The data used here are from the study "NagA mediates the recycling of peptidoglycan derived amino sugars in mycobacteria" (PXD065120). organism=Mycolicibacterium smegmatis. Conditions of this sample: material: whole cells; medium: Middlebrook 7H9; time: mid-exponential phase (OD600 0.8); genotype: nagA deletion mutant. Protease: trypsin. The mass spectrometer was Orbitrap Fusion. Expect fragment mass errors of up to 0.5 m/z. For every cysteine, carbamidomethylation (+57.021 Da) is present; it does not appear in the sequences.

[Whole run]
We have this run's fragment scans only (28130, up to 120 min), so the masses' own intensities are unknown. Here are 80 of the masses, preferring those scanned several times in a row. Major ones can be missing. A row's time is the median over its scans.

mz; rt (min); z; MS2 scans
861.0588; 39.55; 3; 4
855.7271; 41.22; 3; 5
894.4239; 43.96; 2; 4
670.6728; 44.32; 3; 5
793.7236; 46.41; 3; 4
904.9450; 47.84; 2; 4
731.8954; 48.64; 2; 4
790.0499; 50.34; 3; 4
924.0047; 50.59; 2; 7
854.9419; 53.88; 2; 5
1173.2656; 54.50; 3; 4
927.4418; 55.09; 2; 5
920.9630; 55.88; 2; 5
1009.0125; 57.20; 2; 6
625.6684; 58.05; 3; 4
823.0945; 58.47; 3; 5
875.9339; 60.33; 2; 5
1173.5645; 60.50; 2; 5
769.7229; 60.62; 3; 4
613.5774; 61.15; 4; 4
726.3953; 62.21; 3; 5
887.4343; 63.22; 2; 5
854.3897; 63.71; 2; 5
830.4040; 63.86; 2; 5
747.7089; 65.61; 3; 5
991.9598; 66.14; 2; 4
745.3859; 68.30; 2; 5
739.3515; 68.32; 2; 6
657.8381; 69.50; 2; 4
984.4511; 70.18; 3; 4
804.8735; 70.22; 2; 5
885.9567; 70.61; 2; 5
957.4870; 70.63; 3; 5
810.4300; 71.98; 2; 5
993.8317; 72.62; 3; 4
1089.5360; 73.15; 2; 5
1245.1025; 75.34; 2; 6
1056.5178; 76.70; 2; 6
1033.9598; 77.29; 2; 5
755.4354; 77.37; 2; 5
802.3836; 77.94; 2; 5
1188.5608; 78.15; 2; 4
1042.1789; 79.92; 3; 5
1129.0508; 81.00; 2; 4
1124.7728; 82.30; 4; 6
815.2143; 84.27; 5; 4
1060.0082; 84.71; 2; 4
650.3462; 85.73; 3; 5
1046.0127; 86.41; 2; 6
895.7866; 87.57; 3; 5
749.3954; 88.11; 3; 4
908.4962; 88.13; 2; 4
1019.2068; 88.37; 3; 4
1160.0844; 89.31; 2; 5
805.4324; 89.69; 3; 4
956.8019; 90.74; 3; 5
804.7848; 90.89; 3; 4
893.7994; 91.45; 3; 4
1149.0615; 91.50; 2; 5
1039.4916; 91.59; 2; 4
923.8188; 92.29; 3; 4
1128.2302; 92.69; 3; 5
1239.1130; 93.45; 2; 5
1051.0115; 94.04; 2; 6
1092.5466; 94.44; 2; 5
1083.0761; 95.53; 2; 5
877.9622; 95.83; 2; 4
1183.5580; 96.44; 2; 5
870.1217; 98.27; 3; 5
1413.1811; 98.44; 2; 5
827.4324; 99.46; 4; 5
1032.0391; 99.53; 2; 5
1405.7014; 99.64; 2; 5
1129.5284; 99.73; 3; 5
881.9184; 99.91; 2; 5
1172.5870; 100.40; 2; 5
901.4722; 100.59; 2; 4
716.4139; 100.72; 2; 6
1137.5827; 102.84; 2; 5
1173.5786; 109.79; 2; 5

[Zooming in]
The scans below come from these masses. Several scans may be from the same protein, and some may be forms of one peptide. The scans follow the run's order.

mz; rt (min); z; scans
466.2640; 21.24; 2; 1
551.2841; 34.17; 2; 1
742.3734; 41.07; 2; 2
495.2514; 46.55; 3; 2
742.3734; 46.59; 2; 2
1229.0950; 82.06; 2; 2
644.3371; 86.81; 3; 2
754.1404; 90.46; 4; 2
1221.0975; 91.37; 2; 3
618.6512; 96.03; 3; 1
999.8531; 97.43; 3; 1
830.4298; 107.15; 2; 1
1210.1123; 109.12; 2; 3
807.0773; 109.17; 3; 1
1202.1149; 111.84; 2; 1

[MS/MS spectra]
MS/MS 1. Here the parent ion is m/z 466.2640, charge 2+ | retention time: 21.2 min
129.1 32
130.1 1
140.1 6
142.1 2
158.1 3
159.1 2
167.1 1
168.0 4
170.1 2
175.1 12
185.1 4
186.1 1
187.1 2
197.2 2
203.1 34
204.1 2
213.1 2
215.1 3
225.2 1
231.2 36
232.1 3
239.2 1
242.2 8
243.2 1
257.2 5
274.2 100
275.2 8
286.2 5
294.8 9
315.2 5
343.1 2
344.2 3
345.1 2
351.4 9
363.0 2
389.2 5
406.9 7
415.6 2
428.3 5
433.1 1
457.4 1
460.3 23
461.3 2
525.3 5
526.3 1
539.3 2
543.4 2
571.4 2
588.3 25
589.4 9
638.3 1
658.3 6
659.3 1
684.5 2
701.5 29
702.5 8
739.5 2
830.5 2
Peaks accounted for:
y1-NH3: 158.1
y1: 175.1
a2: 203.1
b2-H2O: 213.1
b2: 231.2
y2-NH3: 257.2
y2: 274.2
y5++: 294.8
b3: 344.2
y6++: 351.4
y3: 389.2
y4: 460.3
y4 isotope: 461.3
b5-H2O: 525.3
b5: 543.4
y5: 588.3
y5 isotope: 589.4
b6: 658.3
b6 isotope: 659.3
y6: 701.5
y6 isotope: 702.5
y7: 830.5
Peptide candidates:
1. TELKADVR (99%)

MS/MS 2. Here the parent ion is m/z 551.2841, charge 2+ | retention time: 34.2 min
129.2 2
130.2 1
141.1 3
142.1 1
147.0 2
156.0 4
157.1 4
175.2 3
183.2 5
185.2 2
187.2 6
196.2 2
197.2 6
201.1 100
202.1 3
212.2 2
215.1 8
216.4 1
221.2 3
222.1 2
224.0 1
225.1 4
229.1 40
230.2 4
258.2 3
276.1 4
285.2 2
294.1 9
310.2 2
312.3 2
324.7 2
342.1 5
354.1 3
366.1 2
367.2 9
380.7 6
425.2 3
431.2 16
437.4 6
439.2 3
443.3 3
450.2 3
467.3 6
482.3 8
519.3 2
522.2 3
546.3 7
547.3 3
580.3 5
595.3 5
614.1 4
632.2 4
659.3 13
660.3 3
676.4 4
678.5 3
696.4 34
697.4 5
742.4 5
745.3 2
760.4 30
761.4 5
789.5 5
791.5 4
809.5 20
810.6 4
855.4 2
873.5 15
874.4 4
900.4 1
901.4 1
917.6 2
Peaks accounted for:
y1-H2O: 129.2
a2: 201.1
b2: 229.1
y2-H2O: 276.1
y2: 294.1
b3: 342.1
y6++: 380.7
b4-H2O: 425.2
y3: 431.2
b4: 443.3
y4: 546.3
y4 isotope: 547.3
y5: 659.3
y5 isotope: 660.3
y6-H2O: 742.4
y6: 760.4
y6 isotope: 761.4
y7: 873.5
y7 isotope: 874.4
Peptide candidates:
1. DIITLDHM[+15.9949]K (99%)

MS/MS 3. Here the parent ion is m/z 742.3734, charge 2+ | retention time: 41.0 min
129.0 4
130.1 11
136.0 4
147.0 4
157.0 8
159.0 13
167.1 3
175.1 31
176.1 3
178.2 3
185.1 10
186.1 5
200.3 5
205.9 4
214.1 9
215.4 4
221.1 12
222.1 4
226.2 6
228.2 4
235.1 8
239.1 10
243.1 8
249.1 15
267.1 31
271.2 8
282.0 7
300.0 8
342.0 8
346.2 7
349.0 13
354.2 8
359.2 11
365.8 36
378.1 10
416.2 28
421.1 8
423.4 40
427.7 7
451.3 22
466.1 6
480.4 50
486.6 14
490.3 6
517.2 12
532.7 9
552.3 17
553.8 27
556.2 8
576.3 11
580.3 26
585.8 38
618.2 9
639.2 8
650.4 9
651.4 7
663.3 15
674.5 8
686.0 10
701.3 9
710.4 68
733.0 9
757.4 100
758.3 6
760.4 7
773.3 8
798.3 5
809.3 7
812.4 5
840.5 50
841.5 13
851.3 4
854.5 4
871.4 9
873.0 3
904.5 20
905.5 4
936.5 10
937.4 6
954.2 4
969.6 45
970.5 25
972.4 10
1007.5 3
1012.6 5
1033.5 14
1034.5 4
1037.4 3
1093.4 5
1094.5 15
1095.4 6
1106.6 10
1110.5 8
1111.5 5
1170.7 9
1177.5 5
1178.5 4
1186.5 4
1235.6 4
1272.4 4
Peaks accounted for:
b2-H2O: 167.1
y1: 175.1
b2: 185.1
y2-NH3: 271.2
y3: 359.2
b4: 451.3
y4: 490.3
a5: 552.3
b5: 580.3
y10++: 585.8
y11++: 650.4
y12++: 686.0
y7: 757.4
y7 isotope: 758.3
y8: 904.5
y8 isotope: 905.5
y9: 1033.5
y9 isotope: 1034.5
y10: 1170.7
Peptide candidates:
1. LAEHEM[+15.9949]PGLMALR (99%)

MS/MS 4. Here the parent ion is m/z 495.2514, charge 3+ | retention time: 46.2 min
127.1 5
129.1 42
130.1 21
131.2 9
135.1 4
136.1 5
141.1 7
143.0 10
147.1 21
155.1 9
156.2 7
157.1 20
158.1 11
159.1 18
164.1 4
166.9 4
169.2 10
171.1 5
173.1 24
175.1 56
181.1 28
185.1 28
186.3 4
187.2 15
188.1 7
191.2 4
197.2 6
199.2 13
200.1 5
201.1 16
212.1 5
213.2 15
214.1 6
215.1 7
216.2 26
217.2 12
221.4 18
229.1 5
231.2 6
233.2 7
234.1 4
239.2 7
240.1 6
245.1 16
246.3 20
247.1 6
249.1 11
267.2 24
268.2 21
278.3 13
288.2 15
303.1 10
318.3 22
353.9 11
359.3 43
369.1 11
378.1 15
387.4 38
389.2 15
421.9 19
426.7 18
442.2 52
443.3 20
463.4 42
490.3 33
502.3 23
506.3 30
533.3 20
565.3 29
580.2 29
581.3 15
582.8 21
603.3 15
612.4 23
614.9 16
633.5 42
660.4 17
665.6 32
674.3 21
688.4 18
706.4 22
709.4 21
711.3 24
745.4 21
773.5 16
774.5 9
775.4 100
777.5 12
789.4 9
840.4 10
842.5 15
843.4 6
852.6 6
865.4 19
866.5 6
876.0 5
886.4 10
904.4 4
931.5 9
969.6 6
The same neutral mass as scan 3, in a different charge state, but 5 min later. A modification may sit on another residue here, which would move the fragments between the two sites. The peaks in common include scan 3's b2, b5, y1, y3 and y8.
Peaks accounted for:
a2 or y1-H2O: 157.1
y1: 175.1
b2: 185.1
y2: 288.2
y3: 359.3
y7++: 387.4
y4: 506.3
b5: 580.2
b6: 711.3
y7: 773.5
y7 isotope: 774.5
b8: 865.4
b8 isotope: 866.5
y8: 904.4
Peptide candidates:
1. LAEHEMPGLM[+15.9949]ALR (95%)

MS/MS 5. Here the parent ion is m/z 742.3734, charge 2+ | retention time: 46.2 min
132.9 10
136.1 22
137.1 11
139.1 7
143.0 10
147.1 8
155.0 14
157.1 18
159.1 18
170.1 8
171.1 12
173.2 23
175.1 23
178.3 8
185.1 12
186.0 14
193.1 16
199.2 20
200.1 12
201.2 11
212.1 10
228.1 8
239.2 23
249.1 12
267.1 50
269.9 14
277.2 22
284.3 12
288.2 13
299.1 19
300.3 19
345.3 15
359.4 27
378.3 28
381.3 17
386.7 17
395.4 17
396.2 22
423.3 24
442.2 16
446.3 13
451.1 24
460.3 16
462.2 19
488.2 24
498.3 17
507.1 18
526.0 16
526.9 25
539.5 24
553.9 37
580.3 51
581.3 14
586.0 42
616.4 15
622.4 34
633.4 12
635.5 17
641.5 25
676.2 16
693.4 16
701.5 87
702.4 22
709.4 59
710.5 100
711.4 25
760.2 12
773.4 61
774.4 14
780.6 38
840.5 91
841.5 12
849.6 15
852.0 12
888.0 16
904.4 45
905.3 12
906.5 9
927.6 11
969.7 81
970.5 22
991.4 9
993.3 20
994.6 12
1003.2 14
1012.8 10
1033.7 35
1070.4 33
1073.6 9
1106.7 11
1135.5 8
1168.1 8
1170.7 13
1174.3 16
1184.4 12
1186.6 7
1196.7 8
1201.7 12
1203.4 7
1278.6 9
The same precursor as scan 3, but 5 min later. A modification may sit on another residue here, which would move the fragments between the two sites. Recurring here: scan 3's b4, b5, y1, y3, y8, y9, y10 and y10++.
Peaks accounted for:
a2 or y1-H2O: 157.1
y1: 175.1
b2: 185.1
y2: 288.2
y3: 359.4
a4: 423.3
b4: 451.1
b5: 580.3
b5 isotope: 581.3
y10++: 586.0
y6: 676.2
y7: 773.4
y7 isotope: 774.4
y8: 904.4
y8 isotope: 905.3
y9: 1033.7
y10: 1170.7
b11: 1196.7
Peptide candidates:
1. LAEHEMPGLM[+15.9949]ALR (99%)

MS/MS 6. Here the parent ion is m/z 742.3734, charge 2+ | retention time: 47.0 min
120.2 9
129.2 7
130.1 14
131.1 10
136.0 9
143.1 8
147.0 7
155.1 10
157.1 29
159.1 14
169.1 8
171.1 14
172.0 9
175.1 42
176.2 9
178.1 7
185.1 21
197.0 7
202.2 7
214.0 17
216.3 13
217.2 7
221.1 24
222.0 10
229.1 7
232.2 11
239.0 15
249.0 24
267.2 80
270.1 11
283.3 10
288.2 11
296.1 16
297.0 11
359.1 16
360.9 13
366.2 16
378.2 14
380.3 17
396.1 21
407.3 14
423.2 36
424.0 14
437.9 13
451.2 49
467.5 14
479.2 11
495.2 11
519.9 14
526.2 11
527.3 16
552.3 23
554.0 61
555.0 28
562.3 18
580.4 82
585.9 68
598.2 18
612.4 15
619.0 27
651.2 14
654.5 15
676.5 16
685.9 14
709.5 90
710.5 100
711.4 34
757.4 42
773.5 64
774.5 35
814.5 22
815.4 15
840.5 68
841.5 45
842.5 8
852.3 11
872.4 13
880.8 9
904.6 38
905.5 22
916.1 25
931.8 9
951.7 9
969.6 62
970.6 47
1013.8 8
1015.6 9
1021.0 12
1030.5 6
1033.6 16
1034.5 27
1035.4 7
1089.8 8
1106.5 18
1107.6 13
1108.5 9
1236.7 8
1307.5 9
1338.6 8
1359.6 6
The same precursor as scan 3, but 6 min later. A modification may sit on another residue here, which would move the fragments between the two sites. Recurring here: scan 3's b2, b4, b5, y1, y8, y9, y10++ and y12++.
Peaks accounted for:
y1-H2O or a2: 157.1
y1: 175.1
b2: 185.1
y2: 288.2
b4: 451.2
a5: 552.3
b5-H2O: 562.3
b5: 580.4
y10++: 585.9
y6: 676.5
y12++: 685.9
y7: 773.5
y7 isotope: 774.5
y8: 904.6
y8 isotope: 905.5
y9-H2O: 1015.6
y9: 1033.6
Peptide candidates:
1. LAEHEMPGLM[+15.9949]ALR (95%)

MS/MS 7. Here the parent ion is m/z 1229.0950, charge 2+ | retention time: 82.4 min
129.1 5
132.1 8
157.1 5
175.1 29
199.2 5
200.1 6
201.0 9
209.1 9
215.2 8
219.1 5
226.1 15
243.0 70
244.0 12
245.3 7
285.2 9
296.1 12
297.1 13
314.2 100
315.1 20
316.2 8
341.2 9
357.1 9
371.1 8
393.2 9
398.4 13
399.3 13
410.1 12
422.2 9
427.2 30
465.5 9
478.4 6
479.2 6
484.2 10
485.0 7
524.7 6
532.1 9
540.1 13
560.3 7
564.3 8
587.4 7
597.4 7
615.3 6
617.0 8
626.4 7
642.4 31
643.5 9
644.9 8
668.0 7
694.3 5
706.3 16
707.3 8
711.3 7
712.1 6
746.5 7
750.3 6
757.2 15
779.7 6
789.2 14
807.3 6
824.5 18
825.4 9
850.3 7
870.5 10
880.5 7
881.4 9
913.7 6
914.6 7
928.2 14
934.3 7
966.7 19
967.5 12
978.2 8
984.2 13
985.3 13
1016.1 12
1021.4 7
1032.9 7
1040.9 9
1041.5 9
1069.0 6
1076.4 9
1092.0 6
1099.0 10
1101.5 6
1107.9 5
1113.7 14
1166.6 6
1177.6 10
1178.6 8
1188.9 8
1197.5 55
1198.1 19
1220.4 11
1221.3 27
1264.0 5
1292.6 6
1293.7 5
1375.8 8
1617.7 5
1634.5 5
Peaks accounted for:
y1-H2O: 157.1
y1: 175.1
a2: 215.2
b2-NH3: 226.1
b2: 243.0
b3-H2O: 296.1
b3-NH3: 297.1
b3: 314.2
b4-NH3: 410.1
b4: 427.2
b5: 540.1
b6: 597.4
b7-NH3: 694.3
y6: 706.3
y6 isotope: 707.3
b7: 711.3
b8-NH3: 807.3
b8: 824.5
b8 isotope: 825.4
b9: 881.4
y8: 934.3
y18++: 1016.1
y20-H2O++: 1099.0
y10: 1177.6
y10 isotope: 1178.6
y11: 1292.6
y11 isotope: 1293.7
Peptide candidates:
1. NQAILGNIGHFDNEIDM[+15.9949]AALER (99%)

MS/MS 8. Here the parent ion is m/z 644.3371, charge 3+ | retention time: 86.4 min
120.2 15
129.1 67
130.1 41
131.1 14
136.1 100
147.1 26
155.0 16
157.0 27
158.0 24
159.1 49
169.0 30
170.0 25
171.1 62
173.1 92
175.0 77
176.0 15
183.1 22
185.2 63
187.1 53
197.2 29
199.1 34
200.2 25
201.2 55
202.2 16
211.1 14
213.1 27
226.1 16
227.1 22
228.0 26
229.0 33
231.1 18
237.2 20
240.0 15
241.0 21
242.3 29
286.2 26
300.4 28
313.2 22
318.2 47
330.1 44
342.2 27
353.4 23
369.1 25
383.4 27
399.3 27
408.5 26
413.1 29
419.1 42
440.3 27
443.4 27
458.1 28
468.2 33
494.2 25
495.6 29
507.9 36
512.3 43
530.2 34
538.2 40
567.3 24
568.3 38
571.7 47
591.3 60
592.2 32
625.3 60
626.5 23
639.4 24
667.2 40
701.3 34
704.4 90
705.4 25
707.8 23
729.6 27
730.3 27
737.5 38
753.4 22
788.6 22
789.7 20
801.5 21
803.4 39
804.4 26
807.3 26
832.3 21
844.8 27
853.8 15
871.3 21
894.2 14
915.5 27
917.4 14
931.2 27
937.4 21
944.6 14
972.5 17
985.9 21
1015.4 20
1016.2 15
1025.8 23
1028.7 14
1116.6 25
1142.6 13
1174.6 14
Peaks accounted for:
y1-H2O: 129.1
y1: 147.1
a2: 173.1
b2-H2O: 183.1
b2: 201.2
y3: 318.2
b3: 330.1
y4: 419.1
b5: 530.2
y6: 591.3
b6-H2O: 625.3
y14++: 701.3
y7: 704.4
y7 isotope: 705.4
y16++: 801.5
y8: 803.4
y8 isotope: 804.4
b16++: 807.3
y18++: 915.5
b10: 1015.4
b10 isotope: 1016.2
Peptide candidates:
1. TVEEAIGEADIVITATGNK (99%)

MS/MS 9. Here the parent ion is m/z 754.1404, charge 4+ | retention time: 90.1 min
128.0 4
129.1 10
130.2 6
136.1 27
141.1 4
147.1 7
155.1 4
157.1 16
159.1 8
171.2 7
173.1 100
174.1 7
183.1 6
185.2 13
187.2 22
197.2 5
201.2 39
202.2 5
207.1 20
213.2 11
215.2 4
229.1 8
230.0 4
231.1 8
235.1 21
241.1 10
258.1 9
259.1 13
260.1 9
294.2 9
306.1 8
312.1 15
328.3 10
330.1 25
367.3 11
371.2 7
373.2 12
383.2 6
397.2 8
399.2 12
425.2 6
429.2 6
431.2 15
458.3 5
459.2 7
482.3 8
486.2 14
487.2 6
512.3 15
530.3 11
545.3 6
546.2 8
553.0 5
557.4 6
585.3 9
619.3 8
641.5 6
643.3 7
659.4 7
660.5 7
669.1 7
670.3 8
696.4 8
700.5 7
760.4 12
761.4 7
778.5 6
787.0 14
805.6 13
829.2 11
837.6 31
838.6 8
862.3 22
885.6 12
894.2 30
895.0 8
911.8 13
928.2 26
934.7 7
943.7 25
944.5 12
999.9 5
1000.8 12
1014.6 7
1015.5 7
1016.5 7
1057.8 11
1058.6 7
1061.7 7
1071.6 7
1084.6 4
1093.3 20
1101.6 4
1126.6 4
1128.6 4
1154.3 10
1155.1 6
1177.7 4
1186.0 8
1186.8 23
Against scan 2, the neutral mass is about 1911.98 Da heavier. Recurring here: scan 2's y2, y3, y4, y5 and y6.
Peaks accounted for:
y1-H2O: 129.1
y1: 147.1
a2: 173.1
b2-H2O: 183.1
b2: 201.2
y2: 294.2
b3-H2O: 312.1
b3: 330.1
y3: 431.2
b4: 459.2
b5-H2O: 512.3
b5: 530.3
y4: 546.2
b6: 643.3
y5: 659.4
b7: 700.5
y6: 760.4
y6 isotope: 761.4
y14++: 787.0
y15++: 837.6
y16++: 894.2
y17++: 943.7
b20++: 1014.6
b10: 1015.5
y19++: 1057.8
y20++: 1093.3
y9: 1101.6
b11: 1128.6
y22++: 1186.0
Peptide candidates:
1. TVEEAIGEADIVITATGNKDIITLDHM[+15.9949]K (99%)

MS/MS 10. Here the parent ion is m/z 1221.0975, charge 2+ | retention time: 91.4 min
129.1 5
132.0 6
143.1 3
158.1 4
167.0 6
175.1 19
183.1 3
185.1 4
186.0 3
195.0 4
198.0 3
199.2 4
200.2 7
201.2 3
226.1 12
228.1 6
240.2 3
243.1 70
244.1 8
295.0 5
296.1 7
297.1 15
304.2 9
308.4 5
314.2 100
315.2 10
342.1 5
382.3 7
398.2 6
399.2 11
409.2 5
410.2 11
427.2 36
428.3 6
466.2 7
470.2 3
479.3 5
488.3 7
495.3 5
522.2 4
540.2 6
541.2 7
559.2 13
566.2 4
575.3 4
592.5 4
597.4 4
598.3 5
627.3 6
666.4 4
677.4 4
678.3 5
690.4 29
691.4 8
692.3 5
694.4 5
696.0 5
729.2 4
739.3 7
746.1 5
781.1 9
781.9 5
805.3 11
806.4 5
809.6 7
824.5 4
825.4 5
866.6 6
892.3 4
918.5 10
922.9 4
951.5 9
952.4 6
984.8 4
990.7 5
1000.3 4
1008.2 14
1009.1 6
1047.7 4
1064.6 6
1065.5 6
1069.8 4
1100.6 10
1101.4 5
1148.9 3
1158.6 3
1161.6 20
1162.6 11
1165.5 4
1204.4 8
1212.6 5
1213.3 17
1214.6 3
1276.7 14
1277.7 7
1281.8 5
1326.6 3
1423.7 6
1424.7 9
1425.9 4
Against scan 7, the neutral mass is about 15.99 Da lighter. Recurring here: that scan's b2, b3, b4, b6, b8 and y1. Shifted by that mass, divided by the ion's charge: that scan's y6 to 690.4, y8 to 918.5, y10 to 1161.6, y11 to 1276.7, y18++ to 1008.2.
Peaks accounted for:
y1-NH3: 158.1
y1: 175.1
b2-NH3: 226.1
b2: 243.1
b3-H2O: 296.1
b3-NH3: 297.1
y2: 304.2
b3: 314.2
a4 or y3-H2O: 399.2
b4-H2O: 409.2
b4-NH3: 410.2
b4: 427.2
b4 isotope: 428.3
y4: 488.3
y5: 559.2
b6: 597.4
y6: 690.4
y6 isotope: 691.4
b7-NH3: 694.4
y13++: 781.1
y7: 805.3
b8: 824.5
y8: 918.5
y17++: 951.5
y18++: 1008.2
y19++: 1064.6
y10: 1161.6
y10 isotope: 1162.6
y11: 1276.7
y11 isotope: 1277.7
y12: 1423.7
Peptide candidates:
1. NQAILGNIGHFDNEIDMAALER (99%)

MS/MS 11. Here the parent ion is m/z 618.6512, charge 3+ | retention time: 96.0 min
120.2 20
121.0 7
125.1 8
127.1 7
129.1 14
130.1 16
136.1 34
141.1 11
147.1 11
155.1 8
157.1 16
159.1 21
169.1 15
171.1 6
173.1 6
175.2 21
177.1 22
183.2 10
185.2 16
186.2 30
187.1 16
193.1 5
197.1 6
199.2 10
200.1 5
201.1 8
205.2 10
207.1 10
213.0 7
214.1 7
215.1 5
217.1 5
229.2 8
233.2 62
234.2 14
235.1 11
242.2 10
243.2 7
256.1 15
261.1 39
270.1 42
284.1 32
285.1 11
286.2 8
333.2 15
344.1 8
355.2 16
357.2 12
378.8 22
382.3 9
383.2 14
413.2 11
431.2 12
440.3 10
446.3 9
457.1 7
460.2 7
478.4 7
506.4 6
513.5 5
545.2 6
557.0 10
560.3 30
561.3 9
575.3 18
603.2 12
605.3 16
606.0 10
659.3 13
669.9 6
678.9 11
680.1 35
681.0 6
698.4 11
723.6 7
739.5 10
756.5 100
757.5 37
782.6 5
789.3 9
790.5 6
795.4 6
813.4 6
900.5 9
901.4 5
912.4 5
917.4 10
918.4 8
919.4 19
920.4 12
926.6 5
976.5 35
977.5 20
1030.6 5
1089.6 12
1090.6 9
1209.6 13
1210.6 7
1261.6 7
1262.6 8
Peaks accounted for:
immonium F: 120.2
immonium Y: 136.1
y1-H2O: 157.1
y1: 175.2
a2: 233.2
b2: 261.1
y6++: 378.8
y3: 413.2
y7++: 460.2
y9++: 545.2
y4: 560.3
y4 isotope: 561.3
y5: 659.3
y12++: 680.1
y13++: 723.6
y6: 756.5
y6 isotope: 757.5
b14++: 789.3
y7: 919.4
y7 isotope: 920.4
y8: 976.5
y8 isotope: 977.5
y9: 1089.6
y9 isotope: 1090.6
y11: 1261.6
Peptide candidates:
1. LFFSPGDLGYPVFHTR as its M+1 isotope (90%)

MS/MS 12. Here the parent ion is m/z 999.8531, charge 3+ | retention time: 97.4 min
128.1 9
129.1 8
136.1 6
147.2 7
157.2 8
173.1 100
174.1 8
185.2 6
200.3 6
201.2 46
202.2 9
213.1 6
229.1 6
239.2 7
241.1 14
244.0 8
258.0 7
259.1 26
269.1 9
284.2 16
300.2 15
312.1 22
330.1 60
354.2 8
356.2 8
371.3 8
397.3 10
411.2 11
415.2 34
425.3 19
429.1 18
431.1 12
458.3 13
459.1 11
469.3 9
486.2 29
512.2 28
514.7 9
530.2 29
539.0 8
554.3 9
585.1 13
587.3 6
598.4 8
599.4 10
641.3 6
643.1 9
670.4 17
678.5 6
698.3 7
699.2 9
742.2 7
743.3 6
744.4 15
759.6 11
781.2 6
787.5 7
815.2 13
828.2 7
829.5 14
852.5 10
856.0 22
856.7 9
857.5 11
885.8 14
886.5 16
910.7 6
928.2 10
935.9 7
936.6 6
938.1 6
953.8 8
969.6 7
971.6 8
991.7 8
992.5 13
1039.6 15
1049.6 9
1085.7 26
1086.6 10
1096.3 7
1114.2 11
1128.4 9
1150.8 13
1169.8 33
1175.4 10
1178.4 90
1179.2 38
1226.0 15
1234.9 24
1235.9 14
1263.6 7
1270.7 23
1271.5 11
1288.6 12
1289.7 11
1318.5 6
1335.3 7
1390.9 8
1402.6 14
Relative to scan 9, the neutral mass is about 16.00 Da lighter. The peaks in common include that scan's b2, b3, b11 and y1. Shifted by that mass, divided by the ion's charge: that scan's y3 to 415.2, y6 to 744.4, y15++ to 829.5, y16++ to 885.8, y19++ to 1049.6.
Peaks accounted for:
y1: 147.2
a2: 173.1
b2: 201.2
b3-H2O: 312.1
b3: 330.1
y3: 415.2
a4: 431.1
b5-H2O or y4-H2O: 512.2
y4 or b5: 530.2
y6: 744.4
y15++: 829.5
y7: 857.5
y16++: 885.8
y18++: 992.5
y19++: 1049.6
b11: 1128.4
y22++ or b23++: 1178.4
y23++ or b24++: 1234.9
y24++: 1270.7
Peptide candidates:
1. TVEEAIGEADIVITATGNKDIITLDHMK (99%)

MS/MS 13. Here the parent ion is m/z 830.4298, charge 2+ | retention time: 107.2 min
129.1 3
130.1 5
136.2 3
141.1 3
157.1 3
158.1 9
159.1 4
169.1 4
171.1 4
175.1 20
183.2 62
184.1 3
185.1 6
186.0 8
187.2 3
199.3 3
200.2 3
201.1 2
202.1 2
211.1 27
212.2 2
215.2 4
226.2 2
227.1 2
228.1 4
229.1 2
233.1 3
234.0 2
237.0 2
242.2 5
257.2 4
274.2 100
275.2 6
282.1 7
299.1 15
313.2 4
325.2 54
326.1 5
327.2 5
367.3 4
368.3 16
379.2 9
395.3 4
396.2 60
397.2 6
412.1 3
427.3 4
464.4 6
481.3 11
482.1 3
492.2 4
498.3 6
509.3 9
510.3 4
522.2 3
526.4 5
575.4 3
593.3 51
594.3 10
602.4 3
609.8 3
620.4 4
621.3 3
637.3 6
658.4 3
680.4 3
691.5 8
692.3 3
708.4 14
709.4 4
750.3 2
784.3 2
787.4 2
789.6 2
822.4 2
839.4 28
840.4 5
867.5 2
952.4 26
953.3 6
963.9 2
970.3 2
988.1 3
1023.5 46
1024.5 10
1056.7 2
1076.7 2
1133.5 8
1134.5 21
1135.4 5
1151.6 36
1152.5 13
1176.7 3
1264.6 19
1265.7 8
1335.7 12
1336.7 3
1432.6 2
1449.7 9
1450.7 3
Peaks accounted for:
y1-H2O: 157.1
y1-NH3: 158.1
y1: 175.1
a2: 183.2
b2: 211.1
y2-NH3: 257.2
y2: 274.2
b3: 325.2
a4: 368.3
b4-NH3: 379.2
b4: 396.2
b4 isotope: 397.2
a5: 481.3
b5-NH3: 492.2
b5: 509.3
b5 isotope: 510.3
y5: 593.3
y5 isotope: 594.3
b6-NH3: 620.4
b6: 637.3
a7: 680.4
b7 or y6: 708.4
y7-NH3: 822.4
y7: 839.4
y7 isotope: 840.4
y8: 952.4
y8 isotope: 953.3
y9: 1023.5
y9 isotope: 1024.5
y10-H2O: 1133.5
y10-NH3: 1134.5
y10-NH3 isotope: 1135.4
y10: 1151.6
y10 isotope: 1152.5
y11: 1264.6
y11 isotope: 1265.7
y12: 1335.7
y12 isotope: 1336.7
y13-NH3: 1432.6
y13: 1449.7
y13 isotope: 1450.7
Peptide candidates:
1. PINALQALMDGFDVR (99%)

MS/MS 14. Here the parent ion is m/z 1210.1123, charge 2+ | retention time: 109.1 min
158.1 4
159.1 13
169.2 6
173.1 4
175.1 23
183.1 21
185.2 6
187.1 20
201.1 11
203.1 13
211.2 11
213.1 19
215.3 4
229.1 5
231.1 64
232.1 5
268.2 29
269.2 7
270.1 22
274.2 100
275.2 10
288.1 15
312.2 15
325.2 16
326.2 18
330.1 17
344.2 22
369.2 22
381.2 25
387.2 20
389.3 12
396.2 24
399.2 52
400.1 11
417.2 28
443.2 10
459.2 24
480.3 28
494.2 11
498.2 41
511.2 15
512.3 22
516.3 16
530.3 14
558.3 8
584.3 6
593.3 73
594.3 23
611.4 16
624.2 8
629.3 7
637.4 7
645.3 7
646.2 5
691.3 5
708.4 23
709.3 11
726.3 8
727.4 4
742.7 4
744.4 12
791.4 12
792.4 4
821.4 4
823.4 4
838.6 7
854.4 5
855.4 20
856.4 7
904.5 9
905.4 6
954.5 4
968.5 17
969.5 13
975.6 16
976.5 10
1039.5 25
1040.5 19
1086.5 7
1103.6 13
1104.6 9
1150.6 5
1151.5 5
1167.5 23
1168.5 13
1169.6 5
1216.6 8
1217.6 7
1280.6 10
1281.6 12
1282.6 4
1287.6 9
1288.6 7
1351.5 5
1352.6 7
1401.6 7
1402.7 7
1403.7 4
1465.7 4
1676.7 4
Against scan 13, this peptide measures about 759.36 Da heavier. Shared peaks include that scan's y1, y2 and y5.
Peaks accounted for:
y1-NH3: 158.1
a2: 159.1
b2-H2O: 169.2
y1: 175.1
b2: 187.1
b3-H2O: 268.2
y2: 274.2
b4-H2O: 369.2
b4: 387.2
y3: 389.3
b5-H2O: 498.2
b5: 516.3
y5: 593.3
y5 isotope: 594.3
b6-H2O: 611.4
b6: 629.3
y6-NH3: 691.3
y6: 708.4
y6 isotope: 709.3
b7-H2O: 726.3
b7: 744.4
b8-H2O: 823.4
y15++: 838.6
y7: 855.4
y7 isotope: 856.4
b9: 954.5
y8: 968.5
y8 isotope: 969.5
y9: 1039.5
y10-NH3: 1150.6
y10: 1167.5
y10 isotope: 1168.5
y11: 1280.6
y12: 1351.5
y13: 1465.7
Peptide candidates:
1. VSVTEIDPINALQALM[+15.9949]DGFDVR (98%)

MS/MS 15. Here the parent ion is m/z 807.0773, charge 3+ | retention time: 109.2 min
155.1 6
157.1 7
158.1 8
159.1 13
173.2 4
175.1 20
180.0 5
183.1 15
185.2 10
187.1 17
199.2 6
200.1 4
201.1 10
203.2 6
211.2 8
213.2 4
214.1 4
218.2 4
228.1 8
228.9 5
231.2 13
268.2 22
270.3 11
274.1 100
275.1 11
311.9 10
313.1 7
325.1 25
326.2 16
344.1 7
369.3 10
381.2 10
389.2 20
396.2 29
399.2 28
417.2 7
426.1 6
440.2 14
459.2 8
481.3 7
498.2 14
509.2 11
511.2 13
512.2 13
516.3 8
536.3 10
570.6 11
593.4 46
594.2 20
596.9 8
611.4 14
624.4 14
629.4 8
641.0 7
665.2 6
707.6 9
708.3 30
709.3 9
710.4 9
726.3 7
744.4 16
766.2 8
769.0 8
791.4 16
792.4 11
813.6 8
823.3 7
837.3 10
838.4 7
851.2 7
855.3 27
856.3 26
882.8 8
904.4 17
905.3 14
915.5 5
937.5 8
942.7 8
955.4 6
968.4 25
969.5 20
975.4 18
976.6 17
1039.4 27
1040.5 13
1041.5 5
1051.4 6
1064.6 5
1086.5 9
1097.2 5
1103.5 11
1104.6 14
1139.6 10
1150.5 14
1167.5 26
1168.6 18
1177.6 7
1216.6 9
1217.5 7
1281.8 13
The same neutral mass as scan 14, in a different charge state and at about the same time. Shared peaks include scan 14's y2, y3, y5, y6, y7, y8, y9 and y10.
Peaks accounted for:
y1-H2O: 157.1
y1-NH3: 158.1
a2: 159.1
y1: 175.1
b2: 187.1
b3-H2O: 268.2
y2: 274.1
b4-H2O: 369.3
y3: 389.2
b5: 516.3
y4: 536.3
b11++: 570.6
y5: 593.4
y5 isotope: 594.2
b6-H2O: 611.4
b6: 629.4
y11++: 641.0
y6: 708.3
y6 isotope: 709.3
b7: 744.4
b8-H2O: 823.3
y7-H2O: 837.3
y7: 855.3
b18++: 942.7
y8: 968.4
y9: 1039.4
y9 isotope: 1040.5
b10-NH3: 1051.4
b20-H2O++: 1064.6
b11: 1139.6
y10-NH3: 1150.5
y10: 1167.5
y10 isotope: 1168.6
Peptide candidates:
1. VSVTEIDPINALQALM[+15.9949]DGFDVR (99%)

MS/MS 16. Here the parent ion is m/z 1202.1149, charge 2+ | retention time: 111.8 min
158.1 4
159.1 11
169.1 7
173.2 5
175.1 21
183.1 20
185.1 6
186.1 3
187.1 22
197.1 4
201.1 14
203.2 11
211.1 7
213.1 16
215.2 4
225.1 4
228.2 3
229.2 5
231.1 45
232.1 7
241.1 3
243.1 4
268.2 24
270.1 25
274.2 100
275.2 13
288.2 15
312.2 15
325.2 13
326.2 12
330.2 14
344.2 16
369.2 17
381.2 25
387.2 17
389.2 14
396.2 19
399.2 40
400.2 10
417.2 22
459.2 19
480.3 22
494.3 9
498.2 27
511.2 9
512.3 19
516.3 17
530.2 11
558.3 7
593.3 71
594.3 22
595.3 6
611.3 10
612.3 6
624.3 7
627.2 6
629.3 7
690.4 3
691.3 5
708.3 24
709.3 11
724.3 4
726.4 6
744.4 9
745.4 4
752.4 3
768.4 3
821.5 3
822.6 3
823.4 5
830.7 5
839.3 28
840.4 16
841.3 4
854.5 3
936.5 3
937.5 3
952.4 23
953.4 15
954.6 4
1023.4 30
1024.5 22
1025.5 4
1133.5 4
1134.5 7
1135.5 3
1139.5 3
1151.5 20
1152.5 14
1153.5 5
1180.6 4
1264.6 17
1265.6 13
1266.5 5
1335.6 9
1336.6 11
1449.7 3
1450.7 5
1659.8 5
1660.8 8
Compared with scan 14, the neutral mass is about 15.99 Da lighter. Shared peaks include that scan's b5, b6, b7, y1, y2, y3, y5 and y6. Shifted by that mass: that scan's y7 to 839.3, y8 to 952.4, y9 to 1023.4, y10 to 1151.5, y11 to 1264.6.
Peaks accounted for:
y1-NH3: 158.1
a2: 159.1
b2-H2O: 169.1
y1: 175.1
b2: 187.1
b3-H2O: 268.2
y2: 274.2
b4-H2O: 369.2
b4: 387.2
y3: 389.2
b5-H2O: 498.2
b5: 516.3
y5: 593.3
y5 isotope: 594.3
b6-H2O: 611.3
b6: 629.3
y6-NH3: 691.3
y6: 708.3
y6 isotope: 709.3
b7-H2O: 726.4
b7: 744.4
b7 isotope: 745.4
b8-H2O: 823.4
y7: 839.3
y7 isotope: 840.4
b9-H2O: 936.5
y8: 952.4
y8 isotope: 953.4
y9: 1023.4
y9 isotope: 1024.5
y10-H2O: 1133.5
y10-NH3: 1134.5
y10-NH3 isotope: 1135.5
b11: 1139.5
y10: 1151.5
y10 isotope: 1152.5
y11: 1264.6
y11 isotope: 1265.6
y12: 1335.6
y13: 1449.7
y15: 1659.8
Peptide candidates:
1. VSVTEIDPINALQALMDGFDVR (98%)

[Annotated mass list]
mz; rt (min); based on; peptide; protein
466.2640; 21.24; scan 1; TELKADVR; ahcY
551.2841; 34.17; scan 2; DIITLDHM[+15.9949]K; ahcY
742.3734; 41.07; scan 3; LAEHEM[+15.9949]PGLMALR; ahcY
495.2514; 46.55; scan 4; LAEHEMPGLM[+15.9949]ALR; ahcY
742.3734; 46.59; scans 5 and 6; LAEHEMPGLM[+15.9949]ALR; ahcY
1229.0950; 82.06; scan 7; NQAILGNIGHFDNEIDM[+15.9949]AALER; ahcY
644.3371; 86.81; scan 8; TVEEAIGEADIVITATGNK; ahcY
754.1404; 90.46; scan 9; TVEEAIGEADIVITATGNKDIITLDHM[+15.9949]K; ahcY
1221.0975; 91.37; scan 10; NQAILGNIGHFDNEIDMAALER; ahcY
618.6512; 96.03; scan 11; LFFSPGDLGYPVFHTR as its M+1 isotope; Carbon-nitrogen hydrolase family protein (A0QWL8)
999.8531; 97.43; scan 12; TVEEAIGEADIVITATGNKDIITLDHMK; ahcY
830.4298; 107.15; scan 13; PINALQALMDGFDVR; ahcY
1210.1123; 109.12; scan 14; VSVTEIDPINALQALM[+15.9949]DGFDVR; ahcY
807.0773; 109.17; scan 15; VSVTEIDPINALQALM[+15.9949]DGFDVR; ahcY
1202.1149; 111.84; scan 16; VSVTEIDPINALQALMDGFDVR; ahcY

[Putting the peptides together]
- Scans 1, 2, 3, 4, 5, 6, 7, 8, 9, 10, 12, 13, 14, 15 and 16: 8 peptides of Adenosylhomocysteinase (ahcY, A4ZHR8). These scans cover residues 2-9, 31-43, 292-341 and 345-366 of its 485 residues.